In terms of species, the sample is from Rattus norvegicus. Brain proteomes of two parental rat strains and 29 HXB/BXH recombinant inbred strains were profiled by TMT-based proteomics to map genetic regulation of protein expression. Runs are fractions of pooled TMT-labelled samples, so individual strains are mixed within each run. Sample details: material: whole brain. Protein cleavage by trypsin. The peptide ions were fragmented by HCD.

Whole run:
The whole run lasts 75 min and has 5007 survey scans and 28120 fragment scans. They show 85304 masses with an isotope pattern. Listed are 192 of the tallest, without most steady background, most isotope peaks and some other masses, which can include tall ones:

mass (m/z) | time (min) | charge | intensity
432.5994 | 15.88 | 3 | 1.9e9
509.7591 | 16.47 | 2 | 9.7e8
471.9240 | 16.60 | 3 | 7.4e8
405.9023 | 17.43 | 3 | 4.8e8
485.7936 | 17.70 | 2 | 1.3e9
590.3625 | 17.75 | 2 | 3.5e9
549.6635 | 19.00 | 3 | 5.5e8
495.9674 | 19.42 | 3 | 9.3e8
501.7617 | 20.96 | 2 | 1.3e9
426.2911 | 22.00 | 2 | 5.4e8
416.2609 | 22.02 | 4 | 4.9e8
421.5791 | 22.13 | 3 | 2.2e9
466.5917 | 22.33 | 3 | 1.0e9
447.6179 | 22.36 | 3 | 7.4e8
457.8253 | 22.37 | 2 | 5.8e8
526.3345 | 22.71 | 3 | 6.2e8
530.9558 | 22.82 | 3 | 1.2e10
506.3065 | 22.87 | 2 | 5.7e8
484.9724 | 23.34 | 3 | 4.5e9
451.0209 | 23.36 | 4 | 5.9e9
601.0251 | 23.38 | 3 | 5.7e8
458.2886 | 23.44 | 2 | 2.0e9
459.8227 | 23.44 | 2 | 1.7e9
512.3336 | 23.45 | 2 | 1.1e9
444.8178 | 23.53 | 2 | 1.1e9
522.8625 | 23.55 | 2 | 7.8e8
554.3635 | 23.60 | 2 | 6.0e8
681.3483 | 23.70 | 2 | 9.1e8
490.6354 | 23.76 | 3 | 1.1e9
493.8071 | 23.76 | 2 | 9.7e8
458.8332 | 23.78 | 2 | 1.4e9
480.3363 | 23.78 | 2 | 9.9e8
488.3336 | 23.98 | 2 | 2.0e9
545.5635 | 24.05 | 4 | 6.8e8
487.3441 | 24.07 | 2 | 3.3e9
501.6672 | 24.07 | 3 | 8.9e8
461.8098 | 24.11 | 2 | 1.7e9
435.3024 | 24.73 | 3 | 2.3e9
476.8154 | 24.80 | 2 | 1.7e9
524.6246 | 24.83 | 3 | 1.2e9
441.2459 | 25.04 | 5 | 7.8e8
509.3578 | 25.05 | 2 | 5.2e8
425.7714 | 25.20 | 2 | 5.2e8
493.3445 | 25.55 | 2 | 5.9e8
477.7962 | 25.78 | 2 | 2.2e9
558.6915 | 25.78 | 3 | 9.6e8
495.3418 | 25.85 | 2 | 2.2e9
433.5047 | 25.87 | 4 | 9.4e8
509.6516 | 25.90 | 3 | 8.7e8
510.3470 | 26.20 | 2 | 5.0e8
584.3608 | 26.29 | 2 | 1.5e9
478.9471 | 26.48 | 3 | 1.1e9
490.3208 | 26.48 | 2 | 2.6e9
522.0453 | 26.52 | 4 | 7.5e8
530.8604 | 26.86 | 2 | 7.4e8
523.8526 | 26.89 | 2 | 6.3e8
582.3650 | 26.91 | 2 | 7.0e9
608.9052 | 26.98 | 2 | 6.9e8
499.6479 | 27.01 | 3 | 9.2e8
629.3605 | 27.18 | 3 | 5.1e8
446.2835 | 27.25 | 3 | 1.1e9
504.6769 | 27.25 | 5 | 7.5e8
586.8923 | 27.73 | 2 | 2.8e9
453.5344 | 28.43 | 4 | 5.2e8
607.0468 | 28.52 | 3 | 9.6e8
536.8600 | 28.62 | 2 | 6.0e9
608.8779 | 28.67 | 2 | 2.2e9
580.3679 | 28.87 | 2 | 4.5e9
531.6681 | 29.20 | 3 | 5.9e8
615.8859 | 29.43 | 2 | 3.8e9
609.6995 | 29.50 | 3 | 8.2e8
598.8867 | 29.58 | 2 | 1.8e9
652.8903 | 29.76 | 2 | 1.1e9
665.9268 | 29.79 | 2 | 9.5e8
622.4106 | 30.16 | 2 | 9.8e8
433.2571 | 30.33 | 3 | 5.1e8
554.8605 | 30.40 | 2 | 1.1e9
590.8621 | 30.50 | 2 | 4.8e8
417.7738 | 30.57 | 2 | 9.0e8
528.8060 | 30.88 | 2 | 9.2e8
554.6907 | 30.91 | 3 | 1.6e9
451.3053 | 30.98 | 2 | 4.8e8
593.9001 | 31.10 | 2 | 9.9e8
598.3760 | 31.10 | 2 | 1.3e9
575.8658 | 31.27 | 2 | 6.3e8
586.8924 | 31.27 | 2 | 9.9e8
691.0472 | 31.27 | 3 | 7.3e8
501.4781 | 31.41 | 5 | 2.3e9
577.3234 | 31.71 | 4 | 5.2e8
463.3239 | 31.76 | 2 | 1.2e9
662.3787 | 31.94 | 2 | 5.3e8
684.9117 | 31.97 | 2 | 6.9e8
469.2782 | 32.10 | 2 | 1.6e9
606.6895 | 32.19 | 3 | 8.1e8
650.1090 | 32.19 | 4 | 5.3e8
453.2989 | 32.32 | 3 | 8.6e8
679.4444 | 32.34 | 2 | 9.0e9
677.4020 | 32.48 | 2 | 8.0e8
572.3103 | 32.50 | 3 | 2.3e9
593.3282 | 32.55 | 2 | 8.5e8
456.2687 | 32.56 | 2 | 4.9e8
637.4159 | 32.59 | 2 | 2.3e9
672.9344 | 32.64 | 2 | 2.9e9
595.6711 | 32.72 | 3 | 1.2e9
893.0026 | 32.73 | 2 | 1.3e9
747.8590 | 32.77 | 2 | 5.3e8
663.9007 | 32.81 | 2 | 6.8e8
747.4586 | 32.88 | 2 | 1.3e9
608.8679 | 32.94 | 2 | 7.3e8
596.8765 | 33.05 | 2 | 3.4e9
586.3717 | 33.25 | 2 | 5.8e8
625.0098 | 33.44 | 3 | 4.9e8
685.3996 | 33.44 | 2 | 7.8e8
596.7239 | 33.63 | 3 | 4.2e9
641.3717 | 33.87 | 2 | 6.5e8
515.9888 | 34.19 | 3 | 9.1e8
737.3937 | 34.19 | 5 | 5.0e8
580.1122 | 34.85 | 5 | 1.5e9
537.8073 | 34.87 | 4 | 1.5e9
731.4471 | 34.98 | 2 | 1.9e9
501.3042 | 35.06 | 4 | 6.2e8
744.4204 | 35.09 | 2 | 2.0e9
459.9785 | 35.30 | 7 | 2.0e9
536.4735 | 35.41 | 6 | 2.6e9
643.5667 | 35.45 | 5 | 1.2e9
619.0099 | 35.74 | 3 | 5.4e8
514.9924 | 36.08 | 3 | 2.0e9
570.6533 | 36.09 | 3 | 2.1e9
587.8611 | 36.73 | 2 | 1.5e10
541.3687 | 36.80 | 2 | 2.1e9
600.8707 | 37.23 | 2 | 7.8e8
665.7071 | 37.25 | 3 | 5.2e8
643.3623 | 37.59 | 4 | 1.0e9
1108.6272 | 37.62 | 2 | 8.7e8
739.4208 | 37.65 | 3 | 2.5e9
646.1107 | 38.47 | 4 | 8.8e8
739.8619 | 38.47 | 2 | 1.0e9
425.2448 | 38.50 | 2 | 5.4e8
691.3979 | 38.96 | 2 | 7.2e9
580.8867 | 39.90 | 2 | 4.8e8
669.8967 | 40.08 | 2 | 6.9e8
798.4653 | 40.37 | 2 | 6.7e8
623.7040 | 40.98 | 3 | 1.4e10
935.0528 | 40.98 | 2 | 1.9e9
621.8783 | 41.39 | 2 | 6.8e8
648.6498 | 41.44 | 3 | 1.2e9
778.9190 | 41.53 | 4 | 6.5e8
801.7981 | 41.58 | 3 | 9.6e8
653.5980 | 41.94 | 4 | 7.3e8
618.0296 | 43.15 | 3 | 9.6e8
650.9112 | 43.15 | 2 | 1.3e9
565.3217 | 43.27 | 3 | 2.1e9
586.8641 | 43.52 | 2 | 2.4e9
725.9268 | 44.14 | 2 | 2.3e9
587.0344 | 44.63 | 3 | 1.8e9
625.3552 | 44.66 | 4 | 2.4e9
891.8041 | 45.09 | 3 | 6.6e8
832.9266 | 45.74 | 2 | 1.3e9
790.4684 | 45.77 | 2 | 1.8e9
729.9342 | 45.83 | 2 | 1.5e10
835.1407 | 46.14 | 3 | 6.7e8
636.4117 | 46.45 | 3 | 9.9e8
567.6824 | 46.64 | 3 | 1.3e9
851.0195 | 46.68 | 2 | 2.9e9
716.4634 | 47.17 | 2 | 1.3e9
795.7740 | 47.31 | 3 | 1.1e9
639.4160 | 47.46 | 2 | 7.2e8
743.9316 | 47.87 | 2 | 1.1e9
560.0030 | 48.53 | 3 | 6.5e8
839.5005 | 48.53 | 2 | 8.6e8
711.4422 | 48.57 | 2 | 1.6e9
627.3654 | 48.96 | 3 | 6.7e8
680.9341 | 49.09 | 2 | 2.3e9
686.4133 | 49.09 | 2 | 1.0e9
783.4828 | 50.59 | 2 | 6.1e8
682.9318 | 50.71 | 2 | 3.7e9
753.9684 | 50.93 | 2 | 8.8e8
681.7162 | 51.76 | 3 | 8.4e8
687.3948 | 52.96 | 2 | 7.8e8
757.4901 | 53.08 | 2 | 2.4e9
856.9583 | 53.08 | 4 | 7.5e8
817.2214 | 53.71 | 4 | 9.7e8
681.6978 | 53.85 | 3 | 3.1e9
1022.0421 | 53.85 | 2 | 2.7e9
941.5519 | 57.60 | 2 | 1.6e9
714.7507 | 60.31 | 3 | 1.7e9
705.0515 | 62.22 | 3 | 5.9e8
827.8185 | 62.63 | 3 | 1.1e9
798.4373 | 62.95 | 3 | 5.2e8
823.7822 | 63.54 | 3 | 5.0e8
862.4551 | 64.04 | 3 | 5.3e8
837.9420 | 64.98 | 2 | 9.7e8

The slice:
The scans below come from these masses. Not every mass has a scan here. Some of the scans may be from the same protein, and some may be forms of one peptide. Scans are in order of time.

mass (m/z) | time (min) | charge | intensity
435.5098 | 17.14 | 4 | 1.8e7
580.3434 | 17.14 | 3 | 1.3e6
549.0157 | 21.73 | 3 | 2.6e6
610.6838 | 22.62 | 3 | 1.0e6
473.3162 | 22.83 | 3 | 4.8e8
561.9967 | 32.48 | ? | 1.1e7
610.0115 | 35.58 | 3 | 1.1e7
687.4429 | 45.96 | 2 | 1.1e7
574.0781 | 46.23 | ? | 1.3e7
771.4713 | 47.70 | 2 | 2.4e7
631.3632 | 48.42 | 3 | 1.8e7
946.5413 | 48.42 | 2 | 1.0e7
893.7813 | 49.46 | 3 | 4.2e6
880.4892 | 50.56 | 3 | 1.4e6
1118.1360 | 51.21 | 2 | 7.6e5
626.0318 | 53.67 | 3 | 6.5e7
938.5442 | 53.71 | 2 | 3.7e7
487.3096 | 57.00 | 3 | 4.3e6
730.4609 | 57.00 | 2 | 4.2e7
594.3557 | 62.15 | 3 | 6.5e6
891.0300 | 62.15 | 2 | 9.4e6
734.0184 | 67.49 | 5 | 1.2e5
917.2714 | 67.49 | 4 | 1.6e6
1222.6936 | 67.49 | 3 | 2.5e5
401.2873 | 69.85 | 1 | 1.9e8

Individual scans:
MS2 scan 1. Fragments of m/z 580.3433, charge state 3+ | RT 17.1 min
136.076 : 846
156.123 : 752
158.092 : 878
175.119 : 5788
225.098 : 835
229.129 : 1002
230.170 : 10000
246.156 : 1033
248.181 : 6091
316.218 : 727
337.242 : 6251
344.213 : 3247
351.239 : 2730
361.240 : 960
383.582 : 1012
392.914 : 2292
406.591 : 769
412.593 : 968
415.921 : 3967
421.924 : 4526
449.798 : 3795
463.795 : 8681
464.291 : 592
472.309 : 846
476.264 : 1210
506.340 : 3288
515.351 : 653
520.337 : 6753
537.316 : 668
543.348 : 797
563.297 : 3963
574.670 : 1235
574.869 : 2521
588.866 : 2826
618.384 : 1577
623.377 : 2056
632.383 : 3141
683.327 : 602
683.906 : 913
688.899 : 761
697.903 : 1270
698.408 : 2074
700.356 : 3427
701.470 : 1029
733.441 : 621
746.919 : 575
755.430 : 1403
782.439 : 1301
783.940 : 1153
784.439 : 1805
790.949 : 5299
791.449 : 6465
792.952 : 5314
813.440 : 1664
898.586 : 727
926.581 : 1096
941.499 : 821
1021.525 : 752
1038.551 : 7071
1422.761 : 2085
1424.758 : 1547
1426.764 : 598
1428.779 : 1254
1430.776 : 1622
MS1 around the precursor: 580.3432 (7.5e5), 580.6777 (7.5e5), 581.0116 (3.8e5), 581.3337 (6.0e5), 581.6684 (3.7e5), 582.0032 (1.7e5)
ID: [TMT6plex]-NK[TMT6plex]PQLHSMVAR
Probability: 99%
Other candidates: -
Source protein: PiggyBac transposable element derived 5 (Pgbd5, D3ZSZ4)
Interpreted peaks: 230.17: intact tag, 463.80: b4^2, 1038.55: y9, 520.34: b5^2, 175.12: y1, 563.30: y5, 700.36: y6, 344.21: b1, 632.38: b7^2, 588.87: b6^2, 351.24: b2^2, 698.41: y10^2, 623.38: b7-H2O^2, 813.44: y7, 697.90: b8^2, 574.67: parent-NH3^3, 476.26: y4, 926.58: b4, 246.16: y2, 701.47: b2, 229.13: y2-NH3, 158.09: y1-NH3, 225.10: internal HS, 941.50: y8, 688.90: b8-H2O^2, 1021.53: y9-NH3, 898.59: a4, 316.22: a1, 683.33: y6-NH3

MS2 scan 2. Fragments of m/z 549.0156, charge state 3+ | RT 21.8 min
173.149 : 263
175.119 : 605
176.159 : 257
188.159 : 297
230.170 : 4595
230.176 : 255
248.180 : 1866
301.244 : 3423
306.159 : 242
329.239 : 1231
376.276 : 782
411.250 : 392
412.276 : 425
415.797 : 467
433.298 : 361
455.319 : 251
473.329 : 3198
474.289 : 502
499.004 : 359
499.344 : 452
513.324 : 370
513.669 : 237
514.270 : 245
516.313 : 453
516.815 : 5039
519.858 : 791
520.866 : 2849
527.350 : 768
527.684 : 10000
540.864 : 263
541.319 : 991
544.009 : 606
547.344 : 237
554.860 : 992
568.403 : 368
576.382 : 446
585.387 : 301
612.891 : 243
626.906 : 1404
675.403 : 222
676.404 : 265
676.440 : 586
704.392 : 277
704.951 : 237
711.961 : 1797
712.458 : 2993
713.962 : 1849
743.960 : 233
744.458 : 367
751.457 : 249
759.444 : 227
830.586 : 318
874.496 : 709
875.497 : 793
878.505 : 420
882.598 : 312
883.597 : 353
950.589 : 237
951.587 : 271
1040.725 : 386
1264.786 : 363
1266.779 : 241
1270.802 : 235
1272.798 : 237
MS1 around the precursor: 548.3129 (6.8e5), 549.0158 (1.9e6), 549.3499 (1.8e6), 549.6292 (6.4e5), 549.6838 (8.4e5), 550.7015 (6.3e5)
ID: [TMT6plex]-VM[Oxidation]EPIK[TMT6plex]PK[TMT6plex]
Probability: 99%
Other candidates: -
Source protein: RCG60860 (Ado, A6JKV8)
Interpreted peaks: 527.68: parent-CH4SO^3, 230.17: intact tag, 301.24: a1, 473.33: y2, 520.87: y5^2, 329.24: b1, 541.32: b3-CH4SO, 376.28: y1, 415.80: y3^2, 576.38: y6-H2O^2, 412.28: b2-CH4SO, 1040.73: y5, 568.40: internal PIK[TMT6plex], 830.59: y3, 585.39: y6^2, 455.32: y2-H2O, 751.46: b5-CH4SO

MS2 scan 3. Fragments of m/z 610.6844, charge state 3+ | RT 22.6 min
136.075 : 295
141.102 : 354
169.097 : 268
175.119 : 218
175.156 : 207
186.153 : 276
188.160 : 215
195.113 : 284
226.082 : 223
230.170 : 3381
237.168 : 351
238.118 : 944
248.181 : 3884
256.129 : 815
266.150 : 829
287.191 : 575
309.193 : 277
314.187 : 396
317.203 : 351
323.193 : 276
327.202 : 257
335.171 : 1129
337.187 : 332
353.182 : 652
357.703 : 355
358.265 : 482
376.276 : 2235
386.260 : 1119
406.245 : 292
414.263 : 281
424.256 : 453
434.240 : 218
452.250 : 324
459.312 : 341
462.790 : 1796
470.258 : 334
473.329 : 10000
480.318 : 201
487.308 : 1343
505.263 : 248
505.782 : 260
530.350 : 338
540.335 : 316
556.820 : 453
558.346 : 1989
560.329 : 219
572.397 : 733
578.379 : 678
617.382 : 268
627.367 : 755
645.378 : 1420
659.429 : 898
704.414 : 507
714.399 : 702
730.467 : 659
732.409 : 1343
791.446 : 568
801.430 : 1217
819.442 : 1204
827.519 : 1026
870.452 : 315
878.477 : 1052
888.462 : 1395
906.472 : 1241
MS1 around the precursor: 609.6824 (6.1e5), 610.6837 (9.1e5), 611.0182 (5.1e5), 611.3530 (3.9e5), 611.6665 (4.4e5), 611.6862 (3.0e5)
ID: [TMT6plex]-GVTASSSSPPASVPK[TMT6plex]
Probability: 99%
Other candidates: -
Source protein: Neural cell adhesion molecule 1 (Ncam1, A0A8I6ACD2)
Interpreted peaks: 473.33: y2, 230.17: intact tag, 376.28: y1, 558.35: b4, 462.79: y7^2, 645.38: b5, 888.46: b8-H2O, 487.31: b3, 732.41: b6, 906.47: b8, 801.43: b7-H2O, 819.44: b7, 386.26: b2, 878.48: a8, 827.52: y6, 238.12: internal PAS-H2O, 659.43: y4, 266.15: internal PPA, 256.13: internal PAS, 627.37: b5-H2O, 572.40: y3, 714.40: b6-H2O, 730.47: y5, 353.18: internal SPPA, 287.19: b1, 791.45: a7, 704.41: a6, 358.27: a2, 141.10: internal PA-CO, 237.17: y2^2, 459.31: a3, 530.35: a4, 452.25: internal PPASV, 540.34: b4-H2O, 195.11: internal PP, 414.26: y6^2, 617.38: a5, 169.10: internal PA

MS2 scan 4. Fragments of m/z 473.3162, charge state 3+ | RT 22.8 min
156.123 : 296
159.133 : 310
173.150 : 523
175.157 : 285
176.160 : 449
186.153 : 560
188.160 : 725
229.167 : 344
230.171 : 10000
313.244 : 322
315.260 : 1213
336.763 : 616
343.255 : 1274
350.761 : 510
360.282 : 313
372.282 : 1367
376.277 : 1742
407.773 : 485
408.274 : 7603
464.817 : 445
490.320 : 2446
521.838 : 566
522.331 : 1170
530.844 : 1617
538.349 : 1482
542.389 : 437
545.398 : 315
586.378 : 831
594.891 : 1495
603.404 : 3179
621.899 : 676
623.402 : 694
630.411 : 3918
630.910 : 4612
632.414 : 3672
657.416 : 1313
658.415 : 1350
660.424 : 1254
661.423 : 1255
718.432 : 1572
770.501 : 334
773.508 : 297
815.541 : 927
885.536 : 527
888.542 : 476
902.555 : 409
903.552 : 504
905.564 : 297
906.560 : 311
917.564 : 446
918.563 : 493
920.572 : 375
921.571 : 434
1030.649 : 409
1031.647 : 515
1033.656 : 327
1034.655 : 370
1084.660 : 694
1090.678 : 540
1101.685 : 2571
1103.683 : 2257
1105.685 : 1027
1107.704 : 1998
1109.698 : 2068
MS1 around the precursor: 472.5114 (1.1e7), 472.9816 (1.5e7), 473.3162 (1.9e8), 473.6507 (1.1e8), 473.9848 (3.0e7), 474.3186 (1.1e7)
ID: [TMT6plex]-LK[TMT6plex]DAGVK[TMT6plex]
Probability: 40%
Other candidates: something unlisted (prob. 60%)
Source protein: NLR family, pyrin domain containing 4F (Nlrp4f, A0A0G2JZV0), if the peptide is right
Interpreted peaks: 230.17: intact tag, 408.27: b3^2, 603.40: y4, 376.28: y1, 718.43: y5, 538.35: y6^2, 343.26: b1, 315.26: a1, 815.54: b3, 586.38: y4-NH3, 521.84: b6^2, 350.76: b2^2

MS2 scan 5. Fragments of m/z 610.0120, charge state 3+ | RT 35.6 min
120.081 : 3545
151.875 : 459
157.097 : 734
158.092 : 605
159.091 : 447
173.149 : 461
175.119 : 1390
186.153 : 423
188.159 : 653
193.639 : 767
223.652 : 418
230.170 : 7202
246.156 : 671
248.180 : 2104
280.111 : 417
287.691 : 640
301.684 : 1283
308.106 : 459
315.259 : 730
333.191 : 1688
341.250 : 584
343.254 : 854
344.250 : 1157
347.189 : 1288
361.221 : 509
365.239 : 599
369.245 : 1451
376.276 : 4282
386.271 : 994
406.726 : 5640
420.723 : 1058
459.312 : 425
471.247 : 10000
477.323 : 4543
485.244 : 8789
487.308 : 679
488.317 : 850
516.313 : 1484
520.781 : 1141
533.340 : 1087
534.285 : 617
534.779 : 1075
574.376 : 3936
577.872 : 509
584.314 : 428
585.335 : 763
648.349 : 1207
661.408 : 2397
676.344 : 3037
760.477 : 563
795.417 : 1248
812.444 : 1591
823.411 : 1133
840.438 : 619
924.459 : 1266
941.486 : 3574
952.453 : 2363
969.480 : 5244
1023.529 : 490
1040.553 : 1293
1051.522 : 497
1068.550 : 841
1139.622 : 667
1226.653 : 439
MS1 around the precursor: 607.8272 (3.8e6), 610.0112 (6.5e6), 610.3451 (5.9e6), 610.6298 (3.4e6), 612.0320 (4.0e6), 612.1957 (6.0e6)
ID: [TMT6plex]-RFC[Carbamidomethyl]FEVVSPTK[TMT6plex]
Probability: 99%
Other candidates: -
Source protein: Arf-GAP with coiled-coil, ANK repeat and PH domain-containing protein 2 (Acap2, Q5FVC7)
Interpreted peaks: 485.24: b5^2, 230.17: intact tag, 969.48: b5, 477.32: y2, 376.28: y1, 574.38: y3, 941.49: a5, 120.08: imm. F, 661.41: y4, 952.45: b5-NH3, 812.44: a4, 516.31: b2-NH3, 1040.55: a6, 347.19: b3^2, 648.35: y9^2, 823.41: b4-NH3, 533.34: b2, 534.78: b6^2, 420.72: b4^2, 386.27: b1, 1068.55: b6, 193.64: b1^2, 287.69: y3^2, 840.44: b4, 760.48: y5, 1051.52: b6-NH3, 308.11: internal FC[Carbamidomethyl], 584.31: b7^2, 459.31: y2-H2O, 280.11: internal FC[Carbamidomethyl]-CO

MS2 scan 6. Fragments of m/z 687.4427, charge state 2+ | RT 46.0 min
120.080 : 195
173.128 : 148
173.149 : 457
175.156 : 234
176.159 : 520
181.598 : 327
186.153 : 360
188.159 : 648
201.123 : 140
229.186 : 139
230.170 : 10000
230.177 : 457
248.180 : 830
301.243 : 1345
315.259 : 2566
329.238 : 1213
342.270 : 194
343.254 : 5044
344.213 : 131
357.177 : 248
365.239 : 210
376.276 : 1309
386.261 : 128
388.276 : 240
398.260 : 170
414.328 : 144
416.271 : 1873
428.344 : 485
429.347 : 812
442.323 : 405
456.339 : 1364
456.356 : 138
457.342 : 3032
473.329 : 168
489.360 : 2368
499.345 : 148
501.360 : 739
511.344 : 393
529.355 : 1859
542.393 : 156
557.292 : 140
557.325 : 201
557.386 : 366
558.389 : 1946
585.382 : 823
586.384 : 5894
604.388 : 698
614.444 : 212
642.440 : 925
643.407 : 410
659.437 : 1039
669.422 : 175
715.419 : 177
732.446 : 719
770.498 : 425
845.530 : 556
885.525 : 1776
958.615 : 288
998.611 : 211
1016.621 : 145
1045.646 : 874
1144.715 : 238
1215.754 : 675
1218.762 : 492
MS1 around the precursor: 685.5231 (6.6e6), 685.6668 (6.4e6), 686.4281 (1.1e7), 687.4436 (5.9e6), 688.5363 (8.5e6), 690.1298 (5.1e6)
ID: [TMT6plex]-VSLLQDLK[TMT6plex]
Probability: 99%
Other candidates: -
Source protein: 1-phosphatidylinositol 3-phosphate 5-kinase (Pikfyve, A0A8I5YBG1)
Interpreted peaks: 230.17: intact tag, 489.36: y2, 416.27: b2, 529.36: b3, 885.53: b6, 301.24: a1, 376.28: y1, 329.24: b1, 642.44: b4, 1045.65: y7, 501.36: a3, 732.45: y4, 604.39: y3, 845.53: y5, 770.50: b5, 511.34: b3-H2O, 958.62: y6, 357.18: internal LQD, 388.28: a2, 614.44: a4, 998.61: b7, 715.42: y4-NH3, 398.26: b2-H2O

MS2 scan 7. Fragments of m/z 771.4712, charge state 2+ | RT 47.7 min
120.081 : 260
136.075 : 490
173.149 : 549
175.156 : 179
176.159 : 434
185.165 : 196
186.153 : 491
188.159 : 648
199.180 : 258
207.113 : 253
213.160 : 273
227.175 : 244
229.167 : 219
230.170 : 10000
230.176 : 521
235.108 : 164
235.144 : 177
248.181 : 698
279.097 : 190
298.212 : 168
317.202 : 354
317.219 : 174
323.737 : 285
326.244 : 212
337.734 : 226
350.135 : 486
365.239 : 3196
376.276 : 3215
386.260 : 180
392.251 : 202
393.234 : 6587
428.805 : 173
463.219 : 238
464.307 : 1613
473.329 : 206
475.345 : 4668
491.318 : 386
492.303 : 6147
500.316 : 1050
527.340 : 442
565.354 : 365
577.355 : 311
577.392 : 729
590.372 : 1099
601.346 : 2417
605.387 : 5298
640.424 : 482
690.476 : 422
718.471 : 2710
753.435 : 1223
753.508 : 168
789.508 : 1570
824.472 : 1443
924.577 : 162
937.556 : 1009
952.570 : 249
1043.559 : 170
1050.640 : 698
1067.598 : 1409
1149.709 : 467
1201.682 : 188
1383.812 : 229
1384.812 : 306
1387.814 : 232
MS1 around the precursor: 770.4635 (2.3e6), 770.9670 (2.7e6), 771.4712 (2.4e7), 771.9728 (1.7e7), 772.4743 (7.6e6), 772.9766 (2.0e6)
ID: [TMT6plex]-YVLLAYDVK[TMT6plex]
Probability: 99%
Other candidates: -
Source protein: Dipeptidyl peptidase like 10 (Dpp10, A0ABK0L8T6)
Interpreted peaks: 230.17: intact tag, 393.23: b1, 492.30: b2, 605.39: b3, 475.35: y2, 376.28: y1, 365.24: a1, 718.47: b4, 464.31: a2, 789.51: b5, 824.47: y5, 1067.60: b7, 753.44: y4, 590.37: y3, 937.56: y6, 577.39: a3, 1050.64: y7, 136.08: imm. Y, 350.14: internal AYD, 1149.71: y8, 690.48: a4, 213.16: internal VL, 199.18: internal LL-CO, 207.11: internal AY-CO, 952.57: b6, 227.18: internal LL, 463.22: internal LAYD, 326.24: internal VLL, 185.17: internal VL-CO, 279.10: internal YD, 298.21: internal LLA, 235.11: internal AY, 924.58: a6

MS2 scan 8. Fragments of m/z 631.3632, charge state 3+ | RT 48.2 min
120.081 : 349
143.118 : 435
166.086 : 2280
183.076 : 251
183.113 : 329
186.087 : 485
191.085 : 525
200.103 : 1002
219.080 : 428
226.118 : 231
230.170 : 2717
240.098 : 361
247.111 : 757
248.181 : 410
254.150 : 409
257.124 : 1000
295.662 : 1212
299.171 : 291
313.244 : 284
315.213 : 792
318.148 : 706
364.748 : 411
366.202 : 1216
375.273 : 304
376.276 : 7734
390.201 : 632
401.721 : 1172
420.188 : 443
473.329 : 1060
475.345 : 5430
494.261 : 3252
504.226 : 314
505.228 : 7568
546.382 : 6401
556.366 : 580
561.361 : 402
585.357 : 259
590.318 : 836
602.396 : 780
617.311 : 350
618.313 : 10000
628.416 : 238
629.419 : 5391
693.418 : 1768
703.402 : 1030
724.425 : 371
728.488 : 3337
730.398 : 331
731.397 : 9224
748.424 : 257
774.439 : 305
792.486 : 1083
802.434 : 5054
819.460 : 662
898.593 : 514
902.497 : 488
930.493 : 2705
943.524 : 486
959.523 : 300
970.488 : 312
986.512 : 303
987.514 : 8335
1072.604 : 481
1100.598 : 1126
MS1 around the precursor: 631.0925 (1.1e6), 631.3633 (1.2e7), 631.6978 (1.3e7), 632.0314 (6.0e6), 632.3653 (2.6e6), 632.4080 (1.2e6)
ID: [TMT6plex]-C[Carbamidomethyl]DIIAQGIVM[Oxidation]AVK[TMT6plex]
Probability: 99%
Other candidates: -
Source protein: Succinate--CoA ligase [ADP-forming] subunit beta, mitochondrial (Sucla2, F1LM47)
Interpreted peaks: 618.31: b3, 731.40: b4, 987.51: b7, 376.28: y1, 505.23: b2, 546.38: y3, 475.35: y2, 629.42: y4-CH4SO, 802.43: b5, 728.49: y5-CH4SO, 230.17: intact tag, 930.49: b6, 693.42: y4, 1100.60: b8, 792.49: y5, 703.40: a4, 200.10: internal AQ, 257.12: internal AQG, 590.32: a3, 247.11: internal VM[Oxidation], 318.15: internal VM[Oxidation]A, 390.20: b1, 191.09: internal M[Oxidation]A-CO, 898.59: y7-CH4SO, 902.50: a6, 186.09: internal QG, 1072.60: a8, 219.08: internal M[Oxidation]A, 970.49: b7-NH3, 774.44: a5, 959.52: a7, 299.17: internal QGI

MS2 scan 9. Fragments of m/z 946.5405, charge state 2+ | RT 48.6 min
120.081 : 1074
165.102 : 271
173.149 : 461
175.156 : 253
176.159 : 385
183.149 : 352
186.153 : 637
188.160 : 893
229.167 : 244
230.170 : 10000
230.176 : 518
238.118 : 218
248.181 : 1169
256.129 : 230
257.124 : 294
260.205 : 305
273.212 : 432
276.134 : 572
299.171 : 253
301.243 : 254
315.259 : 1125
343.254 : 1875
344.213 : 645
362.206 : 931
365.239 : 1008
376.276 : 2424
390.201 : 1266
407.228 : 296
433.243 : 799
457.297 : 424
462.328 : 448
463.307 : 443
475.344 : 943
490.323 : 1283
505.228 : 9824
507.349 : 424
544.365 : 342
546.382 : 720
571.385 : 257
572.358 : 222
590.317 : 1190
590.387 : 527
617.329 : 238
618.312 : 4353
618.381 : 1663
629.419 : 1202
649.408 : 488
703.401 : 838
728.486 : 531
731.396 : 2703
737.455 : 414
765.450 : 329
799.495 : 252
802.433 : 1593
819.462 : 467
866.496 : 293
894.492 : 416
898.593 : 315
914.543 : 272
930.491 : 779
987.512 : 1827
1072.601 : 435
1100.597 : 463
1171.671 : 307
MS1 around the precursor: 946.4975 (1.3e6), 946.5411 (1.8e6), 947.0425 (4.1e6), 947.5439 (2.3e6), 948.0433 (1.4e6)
The same neutral mass as scan 8, at another charge and at about the same time. The peaks in common include that scan's b4, b5, b6, b7, b8, y1, y2 and y3.
ID: [TMT6plex]-C[Carbamidomethyl]DIIAQGIVM[Oxidation]AVK[TMT6plex]
Probability: 99%
Other candidates: -
Source protein: Succinate--CoA ligase [ADP-forming] subunit beta, mitochondrial (Sucla2, F1LM47)
Interpreted peaks: 230.17: intact tag, 505.23: b2, 618.31: b3, 731.40: b4, 376.28: y1, 987.51: b7, 802.43: b5, 390.20: b1, 629.42: y4-CH4SO, 590.32: a3, 475.34: y2, 362.21: a1, 703.40: a4, 930.49: b6, 546.38: y3, 728.49: y5-CH4SO, 1100.60: b8, 1072.60: a8, 898.59: y7-CH4SO, 257.12: internal AQG, 914.54: parent-CH4SO^2, 299.17: internal QGI

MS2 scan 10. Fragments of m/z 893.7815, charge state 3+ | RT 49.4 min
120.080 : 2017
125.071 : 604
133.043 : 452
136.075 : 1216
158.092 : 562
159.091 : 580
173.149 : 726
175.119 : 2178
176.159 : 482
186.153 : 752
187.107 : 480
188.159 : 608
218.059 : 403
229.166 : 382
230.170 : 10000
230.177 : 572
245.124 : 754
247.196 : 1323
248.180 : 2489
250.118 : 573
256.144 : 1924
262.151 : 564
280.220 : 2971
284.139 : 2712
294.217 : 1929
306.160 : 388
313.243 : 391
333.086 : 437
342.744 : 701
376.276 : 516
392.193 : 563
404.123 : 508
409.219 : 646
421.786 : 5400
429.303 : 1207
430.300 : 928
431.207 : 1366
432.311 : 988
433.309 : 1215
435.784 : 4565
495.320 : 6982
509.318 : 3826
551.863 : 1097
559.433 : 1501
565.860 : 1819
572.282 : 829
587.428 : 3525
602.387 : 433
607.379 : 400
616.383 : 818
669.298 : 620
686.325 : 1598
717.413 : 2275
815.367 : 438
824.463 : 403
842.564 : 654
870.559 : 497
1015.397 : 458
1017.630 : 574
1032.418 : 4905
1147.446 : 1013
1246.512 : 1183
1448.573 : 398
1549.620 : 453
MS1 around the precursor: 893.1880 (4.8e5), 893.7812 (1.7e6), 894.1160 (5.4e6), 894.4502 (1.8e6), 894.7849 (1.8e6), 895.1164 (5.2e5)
ID: [TMT6plex]-K[TMT6plex]PWFLTSDVDGC[Carbamidomethyl]ENYFSR
Probability: 99%
Other candidates: -
Source protein: NAD-capped RNA hydrolase NUDT12 (Nudt12, A6JR91)
Interpreted peaks: 230.17: intact tag, 1032.42: y8, 435.78: b3^2, 509.32: b4^2, 587.43: b1, 284.14: internal PW, 717.41: b8^2, 175.12: y1, 120.08: imm. F, 294.22: b1^2, 256.14: internal PW-CO, 565.86: b5^2, 686.33: y5, 559.43: a1, 431.21: internal PWF, 136.08: imm. Y, 1246.51: y10, 1147.45: y9, 572.28: y4, 616.38: b6^2, 245.12: y2-NH3, 342.74: b2^2, 842.56: a3, 409.22: y3, 669.30: y5-NH3, 159.09: imm. W, 1017.63: b4, 262.15: y2, 392.19: y3-NH3, 158.09: y1-NH3, 404.12: internal C[Carbamidomethyl]EN, 870.56: b3, 1015.40: y8-NH3, 1549.62: y13, 133.04: imm. C(cam), 815.37: y6, 333.09: internal DGC[Carbamidomethyl], 218.06: internal GC[Carbamidomethyl], 824.46: b10^2, 607.38: b6-H2O^2, 1448.57: y12

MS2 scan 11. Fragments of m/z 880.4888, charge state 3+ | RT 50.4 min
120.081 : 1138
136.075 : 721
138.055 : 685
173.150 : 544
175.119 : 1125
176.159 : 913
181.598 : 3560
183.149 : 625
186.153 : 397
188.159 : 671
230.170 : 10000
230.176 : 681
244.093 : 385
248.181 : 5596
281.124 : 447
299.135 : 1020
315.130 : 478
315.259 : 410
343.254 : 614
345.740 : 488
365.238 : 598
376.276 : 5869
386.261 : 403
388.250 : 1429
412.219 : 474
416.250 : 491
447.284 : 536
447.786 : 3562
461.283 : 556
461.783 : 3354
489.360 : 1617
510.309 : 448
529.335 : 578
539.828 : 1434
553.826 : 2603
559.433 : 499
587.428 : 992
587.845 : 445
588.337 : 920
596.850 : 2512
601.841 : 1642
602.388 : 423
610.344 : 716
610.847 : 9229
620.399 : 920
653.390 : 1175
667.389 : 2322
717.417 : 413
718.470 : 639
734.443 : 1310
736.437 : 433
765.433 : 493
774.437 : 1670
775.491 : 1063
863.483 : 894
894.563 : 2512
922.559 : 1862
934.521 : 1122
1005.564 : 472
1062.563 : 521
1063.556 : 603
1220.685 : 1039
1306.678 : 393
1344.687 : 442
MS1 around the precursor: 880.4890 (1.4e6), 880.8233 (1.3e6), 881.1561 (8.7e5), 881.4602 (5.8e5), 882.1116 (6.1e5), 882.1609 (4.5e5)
ID: [TMT6plex]-K[TMT6plex]MGFPSNIVDSAAENMIK[TMT6plex]
Probability: 99%
Other candidates: -
Source protein: Succinate--CoA ligase [ADP-forming] subunit beta, mitochondrial (Sucla2, F1LM47)
Interpreted peaks: 230.17: intact tag, 610.85: b7^2, 376.28: y1, 461.78: b4^2, 553.83: b6^2, 894.56: a4, 667.39: b8^2, 922.56: b4, 774.44: b10^2, 601.84: b7-H2O^2, 489.36: y2, 388.25: b3^2, 734.44: y4, 120.08: imm. F, 934.52: y6, 775.49: b3, 1220.69: b7, 299.14: internal PSN, 587.43: b1, 620.40: y3, 863.48: y5, 718.47: b2, 559.43: a1, 765.43: b10-H2O^2, 315.13: internal AEN, 412.22: internal PSNI, 1005.56: y7, 510.31: b5^2, 281.12: internal PSN-H2O, 602.39: y3-H2O, 717.42: y4-NH3, 1306.68: y10, 244.09: internal EN

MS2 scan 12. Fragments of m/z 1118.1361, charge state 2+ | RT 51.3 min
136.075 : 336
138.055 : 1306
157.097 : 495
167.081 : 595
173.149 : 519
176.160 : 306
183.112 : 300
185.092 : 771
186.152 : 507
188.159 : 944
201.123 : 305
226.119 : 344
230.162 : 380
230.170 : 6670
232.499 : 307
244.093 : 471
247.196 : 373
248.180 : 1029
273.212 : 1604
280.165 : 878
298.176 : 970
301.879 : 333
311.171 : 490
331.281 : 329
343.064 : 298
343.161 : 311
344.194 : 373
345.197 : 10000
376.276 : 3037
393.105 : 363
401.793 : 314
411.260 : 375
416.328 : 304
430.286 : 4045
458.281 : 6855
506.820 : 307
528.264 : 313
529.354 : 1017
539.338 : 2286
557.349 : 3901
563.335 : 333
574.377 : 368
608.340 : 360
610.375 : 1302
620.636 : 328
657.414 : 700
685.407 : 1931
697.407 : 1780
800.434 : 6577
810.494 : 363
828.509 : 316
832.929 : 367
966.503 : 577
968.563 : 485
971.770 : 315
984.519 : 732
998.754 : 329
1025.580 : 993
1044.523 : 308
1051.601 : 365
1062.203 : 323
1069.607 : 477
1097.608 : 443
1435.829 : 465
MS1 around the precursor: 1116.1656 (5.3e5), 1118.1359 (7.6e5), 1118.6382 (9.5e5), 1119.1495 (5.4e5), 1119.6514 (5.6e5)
ID: [TMT6plex]-DLVQDPSLLGGTISAYK[TMT6plex]
Probability: 99%
Other candidates: -
Source protein: Gephyrin (Gphn, Q03555)
Interpreted peaks: 345.20: b1, 458.28: b2, 230.17: intact tag, 800.43: b5, 430.29: a2, 557.35: b3, 376.28: y1, 539.34: y2, 685.41: b4, 697.41: y4, 610.38: y3, 529.35: a3, 1025.58: y8, 298.18: internal PSL, 280.17: internal PSL-H2O, 185.09: internal PS, 984.52: b7, 657.41: a4, 167.08: internal PS-H2O, 966.50: b7-H2O, 157.10: internal PS-CO, 968.56: y7, 1069.61: a8, 244.09: internal QD, 1435.83: y12, 1097.61: b8, 411.26: internal PSLL, 810.49: y5, 136.08: imm. Y, 343.16: internal VQD, 201.12: internal SL, 183.11: internal SL-H2O

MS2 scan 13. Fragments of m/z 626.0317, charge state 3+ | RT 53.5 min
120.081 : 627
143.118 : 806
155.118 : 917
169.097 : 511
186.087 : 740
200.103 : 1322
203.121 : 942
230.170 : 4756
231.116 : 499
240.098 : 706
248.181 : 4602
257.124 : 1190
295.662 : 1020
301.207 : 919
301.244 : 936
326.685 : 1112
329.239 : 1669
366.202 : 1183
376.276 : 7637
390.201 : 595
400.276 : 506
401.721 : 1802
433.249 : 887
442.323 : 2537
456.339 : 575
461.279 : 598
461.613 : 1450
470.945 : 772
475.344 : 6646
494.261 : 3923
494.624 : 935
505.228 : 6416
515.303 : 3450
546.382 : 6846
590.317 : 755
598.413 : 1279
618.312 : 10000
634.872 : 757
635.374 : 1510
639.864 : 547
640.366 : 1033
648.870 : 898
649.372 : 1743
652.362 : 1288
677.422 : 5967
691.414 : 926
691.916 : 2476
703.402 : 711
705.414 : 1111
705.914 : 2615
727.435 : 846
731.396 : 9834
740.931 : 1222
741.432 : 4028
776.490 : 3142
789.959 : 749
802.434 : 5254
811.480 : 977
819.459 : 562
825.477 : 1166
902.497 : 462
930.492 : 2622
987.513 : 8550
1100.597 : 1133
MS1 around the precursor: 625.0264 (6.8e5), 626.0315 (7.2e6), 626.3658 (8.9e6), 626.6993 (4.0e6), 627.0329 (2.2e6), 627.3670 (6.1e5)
Compared with scan 9, the neutral mass is about 15.99 Da lighter. The peaks in common include that scan's b4, b5, b6, b7, b8, y1, y2 and y3.
ID: [TMT6plex]-C[Carbamidomethyl]DIIAQGIVMAVK[TMT6plex]
Probability: 99%
Other candidates: -
Source protein: Succinate--CoA ligase [ADP-forming] subunit beta, mitochondrial (Sucla2, F1LM47)
Interpreted peaks: 618.31: b3, 731.40: b4, 987.51: b7, 376.28: y1, 546.38: y3, 475.34: y2, 505.23: b2, 677.42: y4, 802.43: b5, 230.17: intact tag, 776.49: y5, 930.49: b6, 200.10: internal AQ, 257.12: internal AQG, 1100.60: b8, 203.12: internal VM-CO, 590.32: a3, 186.09: internal QG, 703.40: a4, 390.20: b1, 231.12: internal VM, 902.50: a6

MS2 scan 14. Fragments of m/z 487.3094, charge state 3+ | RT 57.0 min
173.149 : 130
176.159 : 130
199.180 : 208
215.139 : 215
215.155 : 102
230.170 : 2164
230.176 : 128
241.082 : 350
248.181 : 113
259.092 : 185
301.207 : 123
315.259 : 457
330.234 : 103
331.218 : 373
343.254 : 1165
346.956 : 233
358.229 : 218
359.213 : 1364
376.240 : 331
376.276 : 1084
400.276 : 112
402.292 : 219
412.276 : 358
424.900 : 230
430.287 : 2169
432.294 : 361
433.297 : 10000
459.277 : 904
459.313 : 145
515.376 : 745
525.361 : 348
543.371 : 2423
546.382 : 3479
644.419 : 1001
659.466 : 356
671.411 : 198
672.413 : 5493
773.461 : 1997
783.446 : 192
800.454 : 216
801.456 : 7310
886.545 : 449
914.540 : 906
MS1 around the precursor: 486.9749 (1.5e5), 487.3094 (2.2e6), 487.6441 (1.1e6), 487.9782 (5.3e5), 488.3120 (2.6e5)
ID: [TMT6plex]-LSLEELLGK[TMT6plex]
Probability: 99%
Other candidates: -
Source protein: Dipeptidyl peptidase like 10 (Dpp10, A0ABK0L8T6)
Interpreted peaks: 433.30: y2, 801.46: b5, 672.41: b4, 546.38: y3, 543.37: b3, 430.29: b2, 230.17: intact tag, 773.46: a5, 343.25: b1, 376.28: y1, 644.42: a4, 914.54: b6, 459.28: y6^2, 515.38: a3, 315.26: a1, 886.55: a6, 412.28: b2-H2O, 659.47: y4, 241.08: internal EE-H2O, 525.36: b3-H2O, 402.29: a2, 783.45: b5-H2O, 259.09: internal EE, 330.23: y4^2

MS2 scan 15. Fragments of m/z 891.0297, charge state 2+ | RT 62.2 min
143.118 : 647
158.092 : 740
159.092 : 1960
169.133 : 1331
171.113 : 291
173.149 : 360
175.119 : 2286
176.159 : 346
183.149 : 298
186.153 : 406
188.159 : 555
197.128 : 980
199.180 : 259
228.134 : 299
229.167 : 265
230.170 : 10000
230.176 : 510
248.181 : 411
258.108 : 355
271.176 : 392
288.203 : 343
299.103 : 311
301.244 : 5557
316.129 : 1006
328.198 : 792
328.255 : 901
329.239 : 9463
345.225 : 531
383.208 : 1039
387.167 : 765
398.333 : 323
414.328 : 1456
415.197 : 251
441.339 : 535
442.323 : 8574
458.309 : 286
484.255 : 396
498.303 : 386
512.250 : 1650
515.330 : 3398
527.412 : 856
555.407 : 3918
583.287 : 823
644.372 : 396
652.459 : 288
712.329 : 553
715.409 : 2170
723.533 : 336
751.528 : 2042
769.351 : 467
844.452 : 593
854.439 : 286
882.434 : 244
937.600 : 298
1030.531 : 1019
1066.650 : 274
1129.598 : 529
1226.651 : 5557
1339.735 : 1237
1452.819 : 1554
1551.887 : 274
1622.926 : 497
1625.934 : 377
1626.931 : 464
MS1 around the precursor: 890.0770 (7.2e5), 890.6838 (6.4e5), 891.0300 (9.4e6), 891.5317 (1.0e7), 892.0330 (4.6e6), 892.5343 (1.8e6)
ID: [TMT6plex]-VLLPVWEAEGLGLR
Probability: 99%
Other candidates: -
Source protein: E3 ubiquitin-protein ligase HECTD3 (Hectd3, F1LVZ9)
Interpreted peaks: 230.17: intact tag, 329.24: b1, 442.32: b2, 301.24: a1, 1226.65: y11, 555.41: b3, 515.33: y5, 175.12: y1, 715.41: y7, 751.53: b5, 159.09: imm. W, 512.25: internal PVWE, 1452.82: y13, 414.33: a2, 169.13: internal PV-CO, 1339.74: y12, 383.21: internal PVW, 1030.53: y9, 316.13: internal WE, 197.13: internal PV, 527.41: a3, 583.29: internal PVWEA, 328.20: y3-NH3, 387.17: internal WEA, 158.09: y1-NH3, 143.12: internal GL-CO, 844.45: y8, 712.33: internal PVWEAE, 345.23: y3, 1129.60: y10, 644.37: y6, 271.18: y2-NH3, 498.30: y5-NH3, 258.11: internal AEG, 288.20: y2, 723.53: a5, 228.13: internal GLG, 937.60: b6, 171.11: internal GL, 652.46: b4, 458.31: y4, 1066.65: b7, 415.20: internal VWE

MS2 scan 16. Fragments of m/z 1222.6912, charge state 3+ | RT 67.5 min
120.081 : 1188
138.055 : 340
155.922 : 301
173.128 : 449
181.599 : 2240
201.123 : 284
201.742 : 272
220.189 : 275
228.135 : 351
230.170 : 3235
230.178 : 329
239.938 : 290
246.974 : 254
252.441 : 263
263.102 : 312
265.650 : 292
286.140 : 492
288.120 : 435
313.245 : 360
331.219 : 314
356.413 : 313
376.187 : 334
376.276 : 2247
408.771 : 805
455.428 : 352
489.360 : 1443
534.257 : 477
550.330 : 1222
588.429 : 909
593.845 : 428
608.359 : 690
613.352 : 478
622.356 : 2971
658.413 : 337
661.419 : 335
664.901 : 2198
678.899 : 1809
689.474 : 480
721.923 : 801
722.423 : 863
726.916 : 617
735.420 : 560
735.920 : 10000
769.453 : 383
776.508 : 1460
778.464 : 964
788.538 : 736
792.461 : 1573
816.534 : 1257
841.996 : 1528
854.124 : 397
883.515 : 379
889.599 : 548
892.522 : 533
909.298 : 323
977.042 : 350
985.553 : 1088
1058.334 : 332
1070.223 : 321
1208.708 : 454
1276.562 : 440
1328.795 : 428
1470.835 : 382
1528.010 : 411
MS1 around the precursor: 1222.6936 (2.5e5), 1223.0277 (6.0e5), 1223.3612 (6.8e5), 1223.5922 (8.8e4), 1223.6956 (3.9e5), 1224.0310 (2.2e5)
ID: [TMT6plex]-TQK[TMT6plex]PGESGINIVTADFVELGDFISTVIK[TMT6plex]
Probability: 99%
Other candidates: -
Source protein: Phosphatidylinositol-specific phospholipase C, X domain containing 3 (Plcxd3, D4A1H2)
Interpreted peaks: 735.92: b10^2, 230.17: intact tag, 622.36: b8^2, 376.28: y1, 678.90: b9^2, 792.46: b11^2, 842.00: b12^2, 776.51: y5, 489.36: y2, 816.53: b3, 550.33: b6^2, 120.08: imm. F, 985.55: b15^2, 588.43: y3, 408.77: b3^2, 788.54: a3, 726.92: b10-H2O^2, 889.60: y6, 892.52: b13^2, 286.14: internal LGD, 689.47: y4, 613.35: b8-H2O^2, 1208.71: y9, 173.13: internal VT-CO, 288.12: internal TAD, 593.85: b7^2, 1470.84: b10, 883.52: b13-H2O^2, 228.14: internal IN, 977.04: b15-NH3^2, 376.19: internal FVE, 331.22: b1, 263.10: internal DF, 201.12: internal VT

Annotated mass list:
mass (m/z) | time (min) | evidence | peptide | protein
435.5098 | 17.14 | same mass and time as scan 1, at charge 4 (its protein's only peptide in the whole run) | [TMT6plex]-NK[TMT6plex]PQLHSMVAR | Pgbd5 (rests on one peptide)
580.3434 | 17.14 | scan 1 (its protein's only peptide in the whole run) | [TMT6plex]-NK[TMT6plex]PQLHSMVAR | Pgbd5 (rests on one peptide)
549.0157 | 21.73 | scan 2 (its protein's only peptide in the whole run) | [TMT6plex]-VM[Oxidation]EPIK[TMT6plex]PK[TMT6plex] | Ado (rests on one peptide)
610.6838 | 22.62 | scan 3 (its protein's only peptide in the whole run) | [TMT6plex]-GVTASSSSPPASVPK[TMT6plex] | Ncam1 (rests on one peptide)
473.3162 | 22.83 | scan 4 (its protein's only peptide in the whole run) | [TMT6plex]-LK[TMT6plex]DAGVK[TMT6plex] (only a guess) | Nlrp4f, if the peptide is right (rests on one peptide)
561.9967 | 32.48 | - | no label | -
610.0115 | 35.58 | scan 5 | [TMT6plex]-RFC[Carbamidomethyl]FEVVSPTK[TMT6plex] | Acap2
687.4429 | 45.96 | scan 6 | [TMT6plex]-VSLLQDLK[TMT6plex] | Pikfyve
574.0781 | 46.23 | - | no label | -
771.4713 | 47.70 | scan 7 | [TMT6plex]-YVLLAYDVK[TMT6plex] | Dpp10
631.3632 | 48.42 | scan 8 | [TMT6plex]-C[Carbamidomethyl]DIIAQGIVM[Oxidation]AVK[TMT6plex] | Sucla2
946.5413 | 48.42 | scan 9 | [TMT6plex]-C[Carbamidomethyl]DIIAQGIVM[Oxidation]AVK[TMT6plex] | Sucla2
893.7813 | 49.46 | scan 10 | [TMT6plex]-K[TMT6plex]PWFLTSDVDGC[Carbamidomethyl]ENYFSR | Nudt12
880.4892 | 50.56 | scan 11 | [TMT6plex]-K[TMT6plex]MGFPSNIVDSAAENMIK[TMT6plex] | Sucla2
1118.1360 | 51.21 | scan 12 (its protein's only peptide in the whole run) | [TMT6plex]-DLVQDPSLLGGTISAYK[TMT6plex] | Gphn (rests on one peptide)
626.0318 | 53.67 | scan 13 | [TMT6plex]-C[Carbamidomethyl]DIIAQGIVMAVK[TMT6plex] | Sucla2
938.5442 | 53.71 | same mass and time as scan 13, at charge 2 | [TMT6plex]-C[Carbamidomethyl]DIIAQGIVMAVK[TMT6plex] | Sucla2
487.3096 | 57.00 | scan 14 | [TMT6plex]-LSLEELLGK[TMT6plex] | Dpp10
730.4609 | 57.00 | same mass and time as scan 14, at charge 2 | [TMT6plex]-LSLEELLGK[TMT6plex] | Dpp10
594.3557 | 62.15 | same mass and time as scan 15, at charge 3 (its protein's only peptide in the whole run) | [TMT6plex]-VLLPVWEAEGLGLR | Hectd3 (rests on one peptide)
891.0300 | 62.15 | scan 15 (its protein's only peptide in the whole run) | [TMT6plex]-VLLPVWEAEGLGLR | Hectd3 (rests on one peptide)
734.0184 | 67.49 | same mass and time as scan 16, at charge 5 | [TMT6plex]-TQK[TMT6plex]PGESGINIVTADFVELGDFISTVIK[TMT6plex] | Plcxd3
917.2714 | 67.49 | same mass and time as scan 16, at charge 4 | [TMT6plex]-TQK[TMT6plex]PGESGINIVTADFVELGDFISTVIK[TMT6plex] | Plcxd3
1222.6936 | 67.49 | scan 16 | [TMT6plex]-TQK[TMT6plex]PGESGINIVTADFVELGDFISTVIK[TMT6plex] | Plcxd3
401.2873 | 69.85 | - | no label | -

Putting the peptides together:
- Scans 7 and 14: 2 peptides of Dipeptidyl peptidase like 10 (Dpp10, A0ABK0L8T6). These scans cover residues 73-81 and 142-150 of its 755 residues.
- Scans 8, 9, 11 and 13: 2 peptides of Succinate--CoA ligase [ADP-forming] subunit beta, mitochondrial (Sucla2, F1LM47). These scans cover residues 210-227 and 369-381 of its 448 residues.